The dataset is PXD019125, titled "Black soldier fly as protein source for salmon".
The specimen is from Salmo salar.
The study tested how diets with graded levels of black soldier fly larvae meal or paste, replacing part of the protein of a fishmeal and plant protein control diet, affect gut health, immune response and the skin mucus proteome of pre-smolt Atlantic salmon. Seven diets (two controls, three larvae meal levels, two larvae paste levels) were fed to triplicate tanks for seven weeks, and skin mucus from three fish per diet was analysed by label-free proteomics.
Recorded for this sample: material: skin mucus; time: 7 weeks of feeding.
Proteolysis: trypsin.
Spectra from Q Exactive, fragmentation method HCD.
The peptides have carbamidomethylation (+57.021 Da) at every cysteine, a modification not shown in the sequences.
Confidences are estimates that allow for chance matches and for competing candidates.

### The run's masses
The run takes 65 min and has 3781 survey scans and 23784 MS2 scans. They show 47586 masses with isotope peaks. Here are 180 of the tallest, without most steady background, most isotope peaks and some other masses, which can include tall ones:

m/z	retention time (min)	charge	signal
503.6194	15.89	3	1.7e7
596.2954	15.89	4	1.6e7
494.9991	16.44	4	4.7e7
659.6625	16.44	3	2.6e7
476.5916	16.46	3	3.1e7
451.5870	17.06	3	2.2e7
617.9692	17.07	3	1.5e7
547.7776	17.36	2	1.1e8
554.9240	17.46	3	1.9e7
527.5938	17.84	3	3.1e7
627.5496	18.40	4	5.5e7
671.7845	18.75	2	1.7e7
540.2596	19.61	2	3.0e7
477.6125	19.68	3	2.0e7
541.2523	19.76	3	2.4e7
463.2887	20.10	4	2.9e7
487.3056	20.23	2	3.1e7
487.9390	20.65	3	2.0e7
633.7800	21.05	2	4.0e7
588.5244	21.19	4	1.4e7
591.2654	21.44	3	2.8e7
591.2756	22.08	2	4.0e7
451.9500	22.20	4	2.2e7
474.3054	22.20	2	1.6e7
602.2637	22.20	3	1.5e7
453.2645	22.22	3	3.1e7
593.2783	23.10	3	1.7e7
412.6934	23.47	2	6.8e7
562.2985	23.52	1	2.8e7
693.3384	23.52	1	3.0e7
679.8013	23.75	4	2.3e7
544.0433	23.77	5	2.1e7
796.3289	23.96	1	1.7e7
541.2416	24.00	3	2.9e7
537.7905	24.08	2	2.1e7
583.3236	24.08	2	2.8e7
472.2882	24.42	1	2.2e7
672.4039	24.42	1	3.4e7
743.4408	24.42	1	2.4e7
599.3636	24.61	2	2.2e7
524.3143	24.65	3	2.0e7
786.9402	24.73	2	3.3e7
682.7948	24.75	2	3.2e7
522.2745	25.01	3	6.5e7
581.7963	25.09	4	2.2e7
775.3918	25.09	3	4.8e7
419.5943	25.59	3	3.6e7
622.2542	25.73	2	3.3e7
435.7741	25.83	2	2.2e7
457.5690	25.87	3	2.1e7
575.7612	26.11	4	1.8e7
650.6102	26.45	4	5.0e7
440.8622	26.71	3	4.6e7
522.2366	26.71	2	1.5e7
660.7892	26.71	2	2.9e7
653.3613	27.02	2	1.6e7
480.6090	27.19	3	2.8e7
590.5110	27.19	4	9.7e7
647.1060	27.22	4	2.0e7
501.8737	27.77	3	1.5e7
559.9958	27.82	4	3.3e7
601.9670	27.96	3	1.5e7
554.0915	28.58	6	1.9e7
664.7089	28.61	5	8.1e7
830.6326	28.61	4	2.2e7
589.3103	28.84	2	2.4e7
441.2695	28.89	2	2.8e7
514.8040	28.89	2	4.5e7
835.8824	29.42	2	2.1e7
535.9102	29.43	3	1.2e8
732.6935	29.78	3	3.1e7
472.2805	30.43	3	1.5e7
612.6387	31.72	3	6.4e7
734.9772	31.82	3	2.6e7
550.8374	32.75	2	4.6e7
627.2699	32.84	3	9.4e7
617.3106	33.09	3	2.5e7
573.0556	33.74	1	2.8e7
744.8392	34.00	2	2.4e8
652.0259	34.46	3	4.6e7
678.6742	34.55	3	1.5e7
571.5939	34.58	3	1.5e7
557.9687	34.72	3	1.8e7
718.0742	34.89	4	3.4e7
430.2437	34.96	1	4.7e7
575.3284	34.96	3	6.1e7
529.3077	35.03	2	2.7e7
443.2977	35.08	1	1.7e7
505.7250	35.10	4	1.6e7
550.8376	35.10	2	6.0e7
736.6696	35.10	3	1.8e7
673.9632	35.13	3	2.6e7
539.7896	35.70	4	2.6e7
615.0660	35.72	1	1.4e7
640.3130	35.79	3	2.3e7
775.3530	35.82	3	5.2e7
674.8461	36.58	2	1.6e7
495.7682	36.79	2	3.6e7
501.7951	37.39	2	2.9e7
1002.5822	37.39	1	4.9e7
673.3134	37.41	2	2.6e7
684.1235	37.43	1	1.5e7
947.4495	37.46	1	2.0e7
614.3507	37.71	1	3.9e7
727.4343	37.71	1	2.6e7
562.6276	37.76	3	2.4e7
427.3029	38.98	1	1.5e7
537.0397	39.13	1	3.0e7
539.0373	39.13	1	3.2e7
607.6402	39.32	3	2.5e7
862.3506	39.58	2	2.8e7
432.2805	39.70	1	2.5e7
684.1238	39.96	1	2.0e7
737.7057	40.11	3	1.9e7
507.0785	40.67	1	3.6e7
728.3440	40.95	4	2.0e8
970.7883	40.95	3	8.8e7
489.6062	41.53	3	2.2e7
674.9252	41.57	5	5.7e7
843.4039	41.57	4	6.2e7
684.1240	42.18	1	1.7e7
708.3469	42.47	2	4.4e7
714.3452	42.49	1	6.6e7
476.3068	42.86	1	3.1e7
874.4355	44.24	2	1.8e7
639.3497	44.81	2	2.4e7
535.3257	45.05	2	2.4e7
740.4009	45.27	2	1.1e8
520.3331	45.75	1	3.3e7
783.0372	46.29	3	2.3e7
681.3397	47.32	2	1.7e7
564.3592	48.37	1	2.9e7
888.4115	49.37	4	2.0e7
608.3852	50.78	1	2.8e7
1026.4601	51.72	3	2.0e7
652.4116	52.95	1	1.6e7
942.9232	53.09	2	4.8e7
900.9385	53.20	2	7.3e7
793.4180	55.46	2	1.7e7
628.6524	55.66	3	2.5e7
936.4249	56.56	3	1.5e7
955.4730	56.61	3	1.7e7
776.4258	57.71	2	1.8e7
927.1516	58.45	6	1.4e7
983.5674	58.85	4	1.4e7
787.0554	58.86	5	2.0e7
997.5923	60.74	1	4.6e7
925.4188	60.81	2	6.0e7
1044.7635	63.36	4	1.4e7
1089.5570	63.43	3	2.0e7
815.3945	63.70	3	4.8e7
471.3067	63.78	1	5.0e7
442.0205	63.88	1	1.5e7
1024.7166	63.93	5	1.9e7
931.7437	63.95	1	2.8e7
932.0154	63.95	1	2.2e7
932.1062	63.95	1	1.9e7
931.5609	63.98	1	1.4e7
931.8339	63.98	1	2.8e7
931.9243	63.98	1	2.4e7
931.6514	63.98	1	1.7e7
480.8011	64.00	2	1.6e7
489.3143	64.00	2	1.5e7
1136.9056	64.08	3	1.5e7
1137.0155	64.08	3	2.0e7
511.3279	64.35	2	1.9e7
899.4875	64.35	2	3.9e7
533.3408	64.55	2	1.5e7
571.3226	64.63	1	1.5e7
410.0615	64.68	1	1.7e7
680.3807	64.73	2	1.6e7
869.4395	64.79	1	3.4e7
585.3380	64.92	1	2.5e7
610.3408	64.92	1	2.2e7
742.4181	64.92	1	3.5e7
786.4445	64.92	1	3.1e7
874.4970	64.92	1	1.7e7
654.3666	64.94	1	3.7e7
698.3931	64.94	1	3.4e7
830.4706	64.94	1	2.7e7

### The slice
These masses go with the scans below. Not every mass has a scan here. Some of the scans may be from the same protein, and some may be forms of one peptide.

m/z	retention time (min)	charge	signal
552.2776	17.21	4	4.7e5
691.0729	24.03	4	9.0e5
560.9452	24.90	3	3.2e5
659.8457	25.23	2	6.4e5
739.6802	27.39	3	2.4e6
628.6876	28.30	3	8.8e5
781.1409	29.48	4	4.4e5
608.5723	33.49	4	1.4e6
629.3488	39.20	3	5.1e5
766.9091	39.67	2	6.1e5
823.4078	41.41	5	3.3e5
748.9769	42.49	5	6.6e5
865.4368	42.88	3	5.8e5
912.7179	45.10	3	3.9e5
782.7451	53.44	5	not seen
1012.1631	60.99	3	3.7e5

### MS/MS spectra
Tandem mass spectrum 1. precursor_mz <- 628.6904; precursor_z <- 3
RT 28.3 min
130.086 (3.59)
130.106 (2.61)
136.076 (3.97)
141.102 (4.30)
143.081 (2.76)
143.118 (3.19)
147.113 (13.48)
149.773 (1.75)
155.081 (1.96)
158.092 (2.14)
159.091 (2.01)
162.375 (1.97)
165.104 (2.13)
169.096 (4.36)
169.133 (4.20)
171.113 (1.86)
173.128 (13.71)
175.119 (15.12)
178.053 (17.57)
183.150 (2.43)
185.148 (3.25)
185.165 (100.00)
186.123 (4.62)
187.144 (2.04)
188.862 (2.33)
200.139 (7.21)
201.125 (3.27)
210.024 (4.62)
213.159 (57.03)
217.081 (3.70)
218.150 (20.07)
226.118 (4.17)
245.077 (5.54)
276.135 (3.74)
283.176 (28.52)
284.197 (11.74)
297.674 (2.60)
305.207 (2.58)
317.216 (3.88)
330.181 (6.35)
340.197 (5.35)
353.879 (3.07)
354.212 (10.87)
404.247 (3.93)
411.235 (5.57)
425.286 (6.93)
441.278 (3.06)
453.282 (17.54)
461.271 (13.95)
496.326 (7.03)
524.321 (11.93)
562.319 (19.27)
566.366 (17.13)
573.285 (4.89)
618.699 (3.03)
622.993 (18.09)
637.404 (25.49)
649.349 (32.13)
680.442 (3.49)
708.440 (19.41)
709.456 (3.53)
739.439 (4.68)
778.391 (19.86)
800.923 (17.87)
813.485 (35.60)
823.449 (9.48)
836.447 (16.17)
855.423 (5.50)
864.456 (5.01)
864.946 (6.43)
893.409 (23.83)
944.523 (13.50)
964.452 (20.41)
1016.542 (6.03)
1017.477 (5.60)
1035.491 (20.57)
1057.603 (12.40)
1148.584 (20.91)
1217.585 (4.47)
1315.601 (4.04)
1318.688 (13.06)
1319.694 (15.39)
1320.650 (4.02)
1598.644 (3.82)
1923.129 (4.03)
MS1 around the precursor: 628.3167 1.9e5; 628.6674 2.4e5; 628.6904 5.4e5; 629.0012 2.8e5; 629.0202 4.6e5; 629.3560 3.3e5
Best candidate: IVAPGKGILAADESTGSVAK (0.90)
Protein: Fructose-bisphosphate aldolase (ALDOA, C0H9I1)
Marked peaks: 185.165 a2, 213.159 b2, 649.349 y7, 283.176 internal PGK, 893.409 y9, 1148.584 y12, 1035.491 y11, 964.452 y10, 218.150 y2, 778.391 y8, 562.319 y6, 800.923 y17++, 453.282 internal PGKGI, 566.366 b6, 836.447 y18++, 1319.694 y14 iso1, 461.271 y5, 147.113 y1, 1318.688 y14, 284.197 b3, 354.212 internal APGK, 200.139 y2-H2O, 425.286 b9++, 1017.477 y11-H2O, 245.077 internal DE, 340.197 internal PGKG, 186.123 internal GK, 169.096 internal AP, 141.102 internal AP-CO, 226.118 internal APG, 404.247 y4, 317.216 y3, 217.081 internal ES, 130.086 y1-NH3, 201.125 y2-NH3, 143.118 internal VA-CO, 143.081 internal AA, 155.081 internal PG, 171.113 internal VA

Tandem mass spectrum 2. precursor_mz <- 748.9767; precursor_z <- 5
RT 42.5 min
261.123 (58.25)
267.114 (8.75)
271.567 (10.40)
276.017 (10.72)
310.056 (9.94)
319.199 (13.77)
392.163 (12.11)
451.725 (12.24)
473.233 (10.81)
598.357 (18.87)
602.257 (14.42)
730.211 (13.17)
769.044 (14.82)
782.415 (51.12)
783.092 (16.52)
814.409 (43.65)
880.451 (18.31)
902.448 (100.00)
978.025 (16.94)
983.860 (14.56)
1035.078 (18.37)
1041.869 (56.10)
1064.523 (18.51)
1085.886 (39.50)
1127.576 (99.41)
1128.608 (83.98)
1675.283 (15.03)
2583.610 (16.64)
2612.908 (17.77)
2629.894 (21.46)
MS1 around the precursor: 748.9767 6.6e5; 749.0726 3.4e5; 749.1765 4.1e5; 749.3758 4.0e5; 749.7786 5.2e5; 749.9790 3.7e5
Best candidate: INPYMSSPCHIEMILTEKEQIVPKPEEEVATK (0.60)
Protein: Large ribosomal subunit protein uL22 (rpl17, B5DGH7), if the peptide is right
Marked peaks: 902.448 y8, 1127.576 y10, 978.025 y17++, 602.257 b5-NH3, 319.199 y3, 451.725 y8++, 392.163 internal PYM

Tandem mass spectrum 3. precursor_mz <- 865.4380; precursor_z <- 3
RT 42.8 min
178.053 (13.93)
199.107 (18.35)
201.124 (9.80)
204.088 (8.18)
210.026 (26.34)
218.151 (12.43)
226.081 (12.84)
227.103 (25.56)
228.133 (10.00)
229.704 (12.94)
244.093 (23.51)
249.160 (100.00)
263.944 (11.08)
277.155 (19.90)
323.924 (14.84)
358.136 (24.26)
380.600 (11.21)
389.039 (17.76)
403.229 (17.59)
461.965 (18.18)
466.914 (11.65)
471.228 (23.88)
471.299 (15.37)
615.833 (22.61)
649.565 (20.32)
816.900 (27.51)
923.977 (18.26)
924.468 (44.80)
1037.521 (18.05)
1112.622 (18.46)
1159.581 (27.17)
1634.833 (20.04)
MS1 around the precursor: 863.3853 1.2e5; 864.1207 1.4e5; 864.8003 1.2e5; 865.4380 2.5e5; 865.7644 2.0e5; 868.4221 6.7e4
Best candidate: YINENLTIATDDLGRECLVNAAK picked at isotope +1 (0.85)
Protein: T-complex protein 1 subunit alpha (TCPA, C0HA30)
Marked peaks: 249.160 a2, 816.900 y15++, 358.136 internal NEN, 615.833 y11++, 277.155 b2, 923.977 y17++, 1037.521 y19++, 403.229 y4, 218.151 y2, 201.124 y2-NH3

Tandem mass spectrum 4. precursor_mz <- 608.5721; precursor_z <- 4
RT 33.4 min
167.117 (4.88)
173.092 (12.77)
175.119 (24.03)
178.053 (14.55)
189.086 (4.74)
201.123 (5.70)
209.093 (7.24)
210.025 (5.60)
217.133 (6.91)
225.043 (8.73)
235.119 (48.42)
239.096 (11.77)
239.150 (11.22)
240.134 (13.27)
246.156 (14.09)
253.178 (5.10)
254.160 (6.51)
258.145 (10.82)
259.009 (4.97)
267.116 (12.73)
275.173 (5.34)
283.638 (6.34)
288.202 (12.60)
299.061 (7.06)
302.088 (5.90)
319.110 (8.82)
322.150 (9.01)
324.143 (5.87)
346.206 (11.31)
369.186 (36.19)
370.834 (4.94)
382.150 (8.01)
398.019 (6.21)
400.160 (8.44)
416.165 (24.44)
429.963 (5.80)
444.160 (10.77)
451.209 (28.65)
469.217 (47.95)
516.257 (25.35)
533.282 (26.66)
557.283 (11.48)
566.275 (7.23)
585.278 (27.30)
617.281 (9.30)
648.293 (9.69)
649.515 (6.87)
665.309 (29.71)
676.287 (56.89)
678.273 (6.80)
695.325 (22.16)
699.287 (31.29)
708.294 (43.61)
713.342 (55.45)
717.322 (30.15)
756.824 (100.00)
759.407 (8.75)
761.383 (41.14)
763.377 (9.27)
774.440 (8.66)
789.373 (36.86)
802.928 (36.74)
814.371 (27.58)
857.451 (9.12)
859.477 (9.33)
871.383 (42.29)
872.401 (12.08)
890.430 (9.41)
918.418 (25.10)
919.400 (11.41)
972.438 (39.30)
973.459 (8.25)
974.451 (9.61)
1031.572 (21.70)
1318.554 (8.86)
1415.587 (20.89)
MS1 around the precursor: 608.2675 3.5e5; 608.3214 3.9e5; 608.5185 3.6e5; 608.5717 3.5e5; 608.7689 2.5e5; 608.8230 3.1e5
Best candidate: PHSFPFLSTEQKKELSDIAQK picked at isotope +1 (0.99)
Protein: Fructose-bisphosphate aldolase (ALDOA, C0H9I1)
Marked peaks: 713.342 b6, 235.119 b2, 469.217 b4, 802.928 y14++, 451.209 b4-H2O, 695.325 b6-H2O, 1031.572 y9, 557.283 y5-NH3, 346.206 y3, 258.145 y2-NH3, 859.477 y15++, 322.150 b3, 759.407 y13++, 774.440 y7, 566.275 b5, 283.638 b5++, 275.173 y2

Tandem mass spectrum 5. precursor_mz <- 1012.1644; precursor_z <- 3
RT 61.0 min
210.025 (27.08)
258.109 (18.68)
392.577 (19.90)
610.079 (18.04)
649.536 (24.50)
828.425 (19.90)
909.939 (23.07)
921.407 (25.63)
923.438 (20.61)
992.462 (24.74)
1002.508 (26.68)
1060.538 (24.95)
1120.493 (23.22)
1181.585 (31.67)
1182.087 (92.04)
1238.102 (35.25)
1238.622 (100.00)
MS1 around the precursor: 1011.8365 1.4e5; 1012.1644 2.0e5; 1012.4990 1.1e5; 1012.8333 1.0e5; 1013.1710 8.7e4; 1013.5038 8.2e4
Best candidate: AMEQVLGWDSERTLALLQACEEQLSR picked at isotope +1 (0.60)
Protein: DNAation factor subunit alpha isoform X1 (dffa, A0A1S3ME01), if the peptide is right
Marked peaks: 1182.087 y20++ iso1, 1238.102 y21++, 1181.585 y20++, 1002.508 y17++, 921.407 y7, 992.462 y8, 1120.493 y9

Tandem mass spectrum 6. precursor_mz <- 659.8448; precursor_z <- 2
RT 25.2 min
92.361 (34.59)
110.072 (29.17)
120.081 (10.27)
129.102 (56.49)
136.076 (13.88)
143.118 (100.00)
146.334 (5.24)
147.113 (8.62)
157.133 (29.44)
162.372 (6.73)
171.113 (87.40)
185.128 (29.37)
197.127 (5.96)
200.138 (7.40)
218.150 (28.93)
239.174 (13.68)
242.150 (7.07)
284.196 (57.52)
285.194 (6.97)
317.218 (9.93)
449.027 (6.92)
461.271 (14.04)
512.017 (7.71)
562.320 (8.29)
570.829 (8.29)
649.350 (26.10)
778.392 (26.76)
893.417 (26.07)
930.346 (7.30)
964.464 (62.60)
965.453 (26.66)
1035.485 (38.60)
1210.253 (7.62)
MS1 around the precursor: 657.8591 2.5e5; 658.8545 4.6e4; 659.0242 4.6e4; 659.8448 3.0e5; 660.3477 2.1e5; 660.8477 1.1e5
Against scan 1, the neutral mass is about 565.37 Da lighter. Shared peaks include scan 1's y3, y5, y6, y7, y8, y9, y10 and y11.
Best candidate: GILAADESTGSVAK (0.99)
Protein: Fructose-bisphosphate aldolase (ALDOA, C0H9I1)
Marked peaks: 143.118 a2, 171.113 b2, 964.464 y10, 284.196 b3, 129.102 y1-H2O, 1035.485 y11, 157.133 internal LA-CO, 185.128 internal LA, 218.150 y2, 778.392 y8, 649.350 y7, 893.417 y9, 461.271 y5, 317.218 y3, 147.113 y1, 562.320 y6, 200.138 y2-H2O

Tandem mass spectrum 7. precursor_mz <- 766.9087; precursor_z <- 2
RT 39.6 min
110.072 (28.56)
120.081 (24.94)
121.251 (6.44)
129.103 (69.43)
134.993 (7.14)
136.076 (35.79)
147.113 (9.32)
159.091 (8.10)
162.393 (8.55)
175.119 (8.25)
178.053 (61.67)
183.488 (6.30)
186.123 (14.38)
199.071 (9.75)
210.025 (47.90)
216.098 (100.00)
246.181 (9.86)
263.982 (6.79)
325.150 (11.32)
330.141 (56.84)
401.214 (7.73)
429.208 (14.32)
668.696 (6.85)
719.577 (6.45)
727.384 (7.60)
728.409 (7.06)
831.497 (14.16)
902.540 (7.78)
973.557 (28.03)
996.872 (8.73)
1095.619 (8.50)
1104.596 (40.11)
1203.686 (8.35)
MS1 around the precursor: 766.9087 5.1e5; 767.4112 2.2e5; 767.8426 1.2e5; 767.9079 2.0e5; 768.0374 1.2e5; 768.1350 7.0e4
Best candidate: SQNVMAASSIANIVK (0.99)
Protein: T-complex protein 1 subunit alpha (TCPA, C0HA30)
Marked peaks: 216.098 b2, 129.103 y1-H2O, 330.141 b3, 1104.596 y11, 973.557 y10, 429.208 b4, 831.497 y8, 246.181 y2, 199.071 b2-NH3, 147.113 y1, 1203.686 y12, 902.540 y9, 401.214 a4

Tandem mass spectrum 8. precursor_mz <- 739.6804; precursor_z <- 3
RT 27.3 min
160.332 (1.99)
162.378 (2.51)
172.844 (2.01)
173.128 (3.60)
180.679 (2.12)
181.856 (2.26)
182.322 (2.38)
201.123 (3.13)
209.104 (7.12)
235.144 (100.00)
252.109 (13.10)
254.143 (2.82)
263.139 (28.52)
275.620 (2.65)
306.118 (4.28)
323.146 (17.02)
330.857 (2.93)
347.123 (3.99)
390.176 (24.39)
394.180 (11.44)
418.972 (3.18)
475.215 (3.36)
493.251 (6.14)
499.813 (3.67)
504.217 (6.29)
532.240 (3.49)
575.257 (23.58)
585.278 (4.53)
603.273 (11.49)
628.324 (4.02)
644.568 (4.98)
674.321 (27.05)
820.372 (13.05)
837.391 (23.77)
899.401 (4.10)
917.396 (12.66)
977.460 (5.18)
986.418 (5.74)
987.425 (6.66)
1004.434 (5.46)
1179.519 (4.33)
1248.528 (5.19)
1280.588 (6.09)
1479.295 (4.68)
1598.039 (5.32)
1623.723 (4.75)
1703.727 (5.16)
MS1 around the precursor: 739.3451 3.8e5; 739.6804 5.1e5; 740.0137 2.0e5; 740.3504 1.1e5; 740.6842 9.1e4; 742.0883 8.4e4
Best candidate: YVSSGDKGAAGGESLYVANHAY picked at isotope +1 (0.90)
Protein: Fructose-bisphosphate aldolase (ALDOA, C0H9I1)
Marked peaks: 235.144 a2, 263.139 b2, 674.321 y6, 390.176 y3, 837.391 y7, 575.257 y5, 323.146 internal ANH, 252.109 internal NH, 820.372 y7-NH3, 603.273 y11-H2O++, 394.180 internal ANHA, 209.104 internal HA, 504.217 y4, 1280.588 y12, 1248.528 b14-H2O, 977.460 y20++, 1179.519 b13, 173.128 internal SL-CO, 201.123 internal SL

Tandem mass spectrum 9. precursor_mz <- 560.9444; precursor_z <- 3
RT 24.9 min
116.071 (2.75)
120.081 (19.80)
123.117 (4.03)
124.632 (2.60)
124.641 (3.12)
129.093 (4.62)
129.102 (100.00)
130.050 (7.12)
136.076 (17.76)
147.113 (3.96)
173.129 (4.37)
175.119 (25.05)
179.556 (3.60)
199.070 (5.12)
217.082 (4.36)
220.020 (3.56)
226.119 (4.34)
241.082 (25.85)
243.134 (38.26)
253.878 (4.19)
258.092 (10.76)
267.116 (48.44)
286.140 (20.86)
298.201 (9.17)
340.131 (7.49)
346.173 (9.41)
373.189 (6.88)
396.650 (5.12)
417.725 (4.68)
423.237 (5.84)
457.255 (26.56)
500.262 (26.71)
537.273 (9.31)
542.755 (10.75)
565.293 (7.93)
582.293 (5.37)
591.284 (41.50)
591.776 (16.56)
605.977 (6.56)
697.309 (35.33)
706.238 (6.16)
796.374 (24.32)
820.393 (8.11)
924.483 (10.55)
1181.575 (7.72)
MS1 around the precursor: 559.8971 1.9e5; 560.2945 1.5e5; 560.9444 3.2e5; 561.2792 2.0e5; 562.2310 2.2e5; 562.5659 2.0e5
Best candidate: [Acetyl]-SELKPCKVCNFTR (0.99)
Protein: DNAation factor subunit alpha isoform X1 (dffa, A0A1S3ME01)
Marked peaks: 591.284 y9++, 697.309 y5, 500.262 b4, 241.082 b2-H2O, 175.119 y1, 796.374 y6, 120.081 imm(F), 542.755 y8++, 924.483 y7, 537.273 y4, 1181.575 y9, 130.050 b1, 423.237 y3

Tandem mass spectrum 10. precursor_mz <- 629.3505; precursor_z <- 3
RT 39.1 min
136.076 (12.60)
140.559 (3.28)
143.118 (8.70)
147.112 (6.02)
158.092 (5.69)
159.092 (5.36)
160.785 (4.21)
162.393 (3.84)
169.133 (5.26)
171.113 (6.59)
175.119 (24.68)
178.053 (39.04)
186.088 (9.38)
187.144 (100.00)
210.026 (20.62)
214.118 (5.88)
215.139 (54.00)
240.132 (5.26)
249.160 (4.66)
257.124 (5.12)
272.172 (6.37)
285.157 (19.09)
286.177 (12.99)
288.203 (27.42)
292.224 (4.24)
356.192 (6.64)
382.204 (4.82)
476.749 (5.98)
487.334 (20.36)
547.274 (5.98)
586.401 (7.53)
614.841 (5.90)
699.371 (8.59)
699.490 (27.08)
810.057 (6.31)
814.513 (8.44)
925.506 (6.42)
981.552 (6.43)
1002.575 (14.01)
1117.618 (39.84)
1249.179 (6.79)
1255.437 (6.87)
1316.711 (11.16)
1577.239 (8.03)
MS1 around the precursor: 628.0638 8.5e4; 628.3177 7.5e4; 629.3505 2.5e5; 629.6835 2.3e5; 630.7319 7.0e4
Best candidate: TLAVNAAQDSTDLVAKLR (0.99)
Protein: T-complex protein 1 subunit alpha (TCPA, C0HA30)
Marked peaks: 187.144 a2, 215.139 b2, 1117.618 y10, 288.203 y2, 699.490 y6, 175.119 y1, 487.334 y4, 285.157 internal AVN, 286.177 b3, 1316.711 y12, 186.088 internal NA, 143.118 internal AV-CO, 814.513 y7, 586.401 y5, 356.192 internal AVNA, 171.113 internal AV, 214.118 internal VN, 158.092 y1-NH3, 257.124 internal NAA

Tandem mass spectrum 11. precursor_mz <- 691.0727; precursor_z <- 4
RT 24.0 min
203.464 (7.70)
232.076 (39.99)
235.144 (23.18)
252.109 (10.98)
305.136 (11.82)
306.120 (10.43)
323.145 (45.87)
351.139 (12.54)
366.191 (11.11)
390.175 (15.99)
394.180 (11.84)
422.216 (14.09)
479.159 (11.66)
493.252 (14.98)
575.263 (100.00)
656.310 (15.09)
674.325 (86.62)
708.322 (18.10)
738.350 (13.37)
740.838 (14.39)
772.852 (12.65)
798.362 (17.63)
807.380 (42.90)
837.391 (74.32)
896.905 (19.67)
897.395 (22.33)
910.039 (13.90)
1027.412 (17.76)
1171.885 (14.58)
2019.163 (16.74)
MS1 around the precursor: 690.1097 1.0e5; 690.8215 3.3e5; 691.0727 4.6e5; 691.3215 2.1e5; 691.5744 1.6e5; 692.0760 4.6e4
Best candidate: ACQGKYVSSGDKGAAGGESLYVANHAY picked at isotope +1 (0.90)
Protein: Fructose-bisphosphate aldolase (ALDOA, C0H9I1)
Marked peaks: 575.263 y5, 674.325 y6, 837.391 y7, 323.145 internal ANH, 807.380 b7, 232.076 b2, 897.395 b19-NH3++, 896.905 b19-H2O++, 708.322 b6, 390.175 y3, 740.838 b15++, 422.216 internal VANH, 252.109 internal NH

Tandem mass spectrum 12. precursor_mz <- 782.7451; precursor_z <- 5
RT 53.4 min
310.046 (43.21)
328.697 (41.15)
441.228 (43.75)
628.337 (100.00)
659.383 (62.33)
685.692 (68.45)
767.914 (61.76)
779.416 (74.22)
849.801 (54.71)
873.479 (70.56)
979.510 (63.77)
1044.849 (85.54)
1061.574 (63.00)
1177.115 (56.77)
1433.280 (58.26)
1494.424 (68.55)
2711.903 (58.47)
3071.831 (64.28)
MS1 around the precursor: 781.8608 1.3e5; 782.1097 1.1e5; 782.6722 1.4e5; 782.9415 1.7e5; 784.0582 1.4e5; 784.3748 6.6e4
Best candidate: unknown

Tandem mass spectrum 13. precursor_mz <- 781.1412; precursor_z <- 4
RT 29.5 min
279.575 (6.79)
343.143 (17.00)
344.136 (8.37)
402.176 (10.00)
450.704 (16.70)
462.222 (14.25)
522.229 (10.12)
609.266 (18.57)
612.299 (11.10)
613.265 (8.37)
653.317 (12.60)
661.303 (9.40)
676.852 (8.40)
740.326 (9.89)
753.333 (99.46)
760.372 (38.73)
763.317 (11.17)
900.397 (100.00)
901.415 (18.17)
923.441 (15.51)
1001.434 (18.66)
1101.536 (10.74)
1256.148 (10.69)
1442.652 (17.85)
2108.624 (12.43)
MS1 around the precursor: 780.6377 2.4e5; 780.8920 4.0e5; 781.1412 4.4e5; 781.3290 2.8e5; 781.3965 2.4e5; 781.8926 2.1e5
Best candidate: ALSDHHVYLEGTLLKPNMVTPGHSCSQK picked at isotope +2 (0.90)
Protein: Fructose-bisphosphate aldolase (ALDOA, C0H9I1)
Marked peaks: 900.397 y8, 760.372 b7, 609.266 y5, 1442.652 y13, 343.143 internal PNM, 450.704 y8++, 923.441 b8, 462.222 b8++, 653.317 b12-H2O++, 1256.148 b23++, 522.229 y4, 402.176 y7++, 661.303 b6

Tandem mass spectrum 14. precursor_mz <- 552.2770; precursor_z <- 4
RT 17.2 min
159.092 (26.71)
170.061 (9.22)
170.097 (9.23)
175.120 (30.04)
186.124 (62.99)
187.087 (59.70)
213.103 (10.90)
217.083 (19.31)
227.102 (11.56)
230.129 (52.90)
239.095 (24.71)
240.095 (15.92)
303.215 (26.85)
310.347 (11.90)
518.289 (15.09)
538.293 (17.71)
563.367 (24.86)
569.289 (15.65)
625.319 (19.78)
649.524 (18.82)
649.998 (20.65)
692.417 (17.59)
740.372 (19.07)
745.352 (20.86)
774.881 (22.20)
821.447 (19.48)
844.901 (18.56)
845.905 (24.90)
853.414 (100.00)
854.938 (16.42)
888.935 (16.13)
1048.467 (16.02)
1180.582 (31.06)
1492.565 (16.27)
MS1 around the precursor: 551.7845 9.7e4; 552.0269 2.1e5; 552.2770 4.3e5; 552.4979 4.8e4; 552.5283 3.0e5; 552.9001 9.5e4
Best candidate: AWGGKPENGKACQEEFIKR picked at isotope +1 (0.99)
Protein: Fructose-bisphosphate aldolase (ALDOA, C0H9I1)
Marked peaks: 853.414 y14++, 186.124 internal GK, 230.129 a2, 1180.582 y9, 175.120 y1, 303.215 y2, 159.092 imm(W), 563.367 y4, 649.998 y17+++, 821.447 y6, 740.372 y12++, 844.901 y14-NH3++, 692.417 y5, 569.289 y14+++, 227.102 internal PE

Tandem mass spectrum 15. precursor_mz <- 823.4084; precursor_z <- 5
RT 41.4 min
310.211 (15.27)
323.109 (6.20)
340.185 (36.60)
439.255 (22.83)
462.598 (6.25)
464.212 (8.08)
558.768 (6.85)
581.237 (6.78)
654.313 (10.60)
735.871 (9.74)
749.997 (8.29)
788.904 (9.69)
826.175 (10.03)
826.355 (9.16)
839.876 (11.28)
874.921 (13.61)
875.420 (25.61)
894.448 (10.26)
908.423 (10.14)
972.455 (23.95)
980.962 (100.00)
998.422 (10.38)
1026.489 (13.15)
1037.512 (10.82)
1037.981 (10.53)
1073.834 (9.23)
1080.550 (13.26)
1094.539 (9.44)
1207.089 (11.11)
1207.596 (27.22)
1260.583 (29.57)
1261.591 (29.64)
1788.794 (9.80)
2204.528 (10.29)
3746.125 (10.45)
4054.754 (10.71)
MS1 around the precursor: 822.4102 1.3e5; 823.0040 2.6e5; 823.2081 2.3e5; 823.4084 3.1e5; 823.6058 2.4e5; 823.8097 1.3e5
Best candidate: YASICQMHGIVPIVEPEILPDGDHDLKRCQYVTEK picked at isotope +2 (0.60)
Protein: Fructose-bisphosphate aldolase (ALDOA, C0H9I1), if the peptide is right
Marked peaks: 980.962 y16++, 340.185 internal PEI, 1261.591 b11 iso1, 1260.583 b11, 1207.596 y20++ iso1, 875.420 y14++ iso1, 972.455 y16-NH3++, 439.255 internal PIVE, 310.211 internal IVP, 874.921 y14++, 1207.089 y20++, 1037.512 y17++, 654.313 y16+++, 735.871 b13++, 788.904 y12++, 464.212 y7++

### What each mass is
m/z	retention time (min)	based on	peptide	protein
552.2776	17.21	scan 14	AWGGKPENGKACQEEFIKR picked at isotope +1	ALDOA
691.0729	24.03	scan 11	ACQGKYVSSGDKGAAGGESLYVANHAY picked at isotope +1	ALDOA
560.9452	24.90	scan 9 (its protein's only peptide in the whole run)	[Acetyl]-SELKPCKVCNFTR	dffa (rests on one peptide)
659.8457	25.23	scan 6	GILAADESTGSVAK	ALDOA
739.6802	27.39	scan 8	YVSSGDKGAAGGESLYVANHAY picked at isotope +1	ALDOA
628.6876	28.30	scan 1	IVAPGKGILAADESTGSVAK	ALDOA
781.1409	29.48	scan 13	ALSDHHVYLEGTLLKPNMVTPGHSCSQK picked at isotope +2	ALDOA
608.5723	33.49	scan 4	PHSFPFLSTEQKKELSDIAQK picked at isotope +1	ALDOA
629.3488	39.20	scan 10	TLAVNAAQDSTDLVAKLR	TCPA
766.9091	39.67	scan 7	SQNVMAASSIANIVK	TCPA
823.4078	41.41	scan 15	YASICQMHGIVPIVEPEILPDGDHDLKRCQYVTEK picked at isotope +2 (uncertain)	ALDOA, if the peptide is right
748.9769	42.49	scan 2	INPYMSSPCHIEMILTEKEQIVPKPEEEVATK (uncertain)	rpl17, if the peptide is right
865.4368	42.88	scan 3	YINENLTIATDDLGRECLVNAAK picked at isotope +1	TCPA
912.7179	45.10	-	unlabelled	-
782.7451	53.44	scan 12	unlabelled	-
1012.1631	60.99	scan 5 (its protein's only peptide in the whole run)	AMEQVLGWDSERTLALLQACEEQLSR picked at isotope +1 (uncertain)	dffa, if the peptide is right (rests on one peptide)

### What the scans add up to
- Scans 1, 4, 6, 8, 11, 13 and 14: 7 peptides of Fructose-bisphosphate aldolase (ALDOA, C0H9I1). These scans cover residues 2-42, 215-242, 312-330 and 337-363 of its 363 residues. Scan 15 may belong here too.
- Scans 3, 7 and 10: 3 peptides of T-complex protein 1 subunit alpha (TCPA, C0HA30). These scans cover residues 22-36, 134-156 and 454-471 of its 558 residues.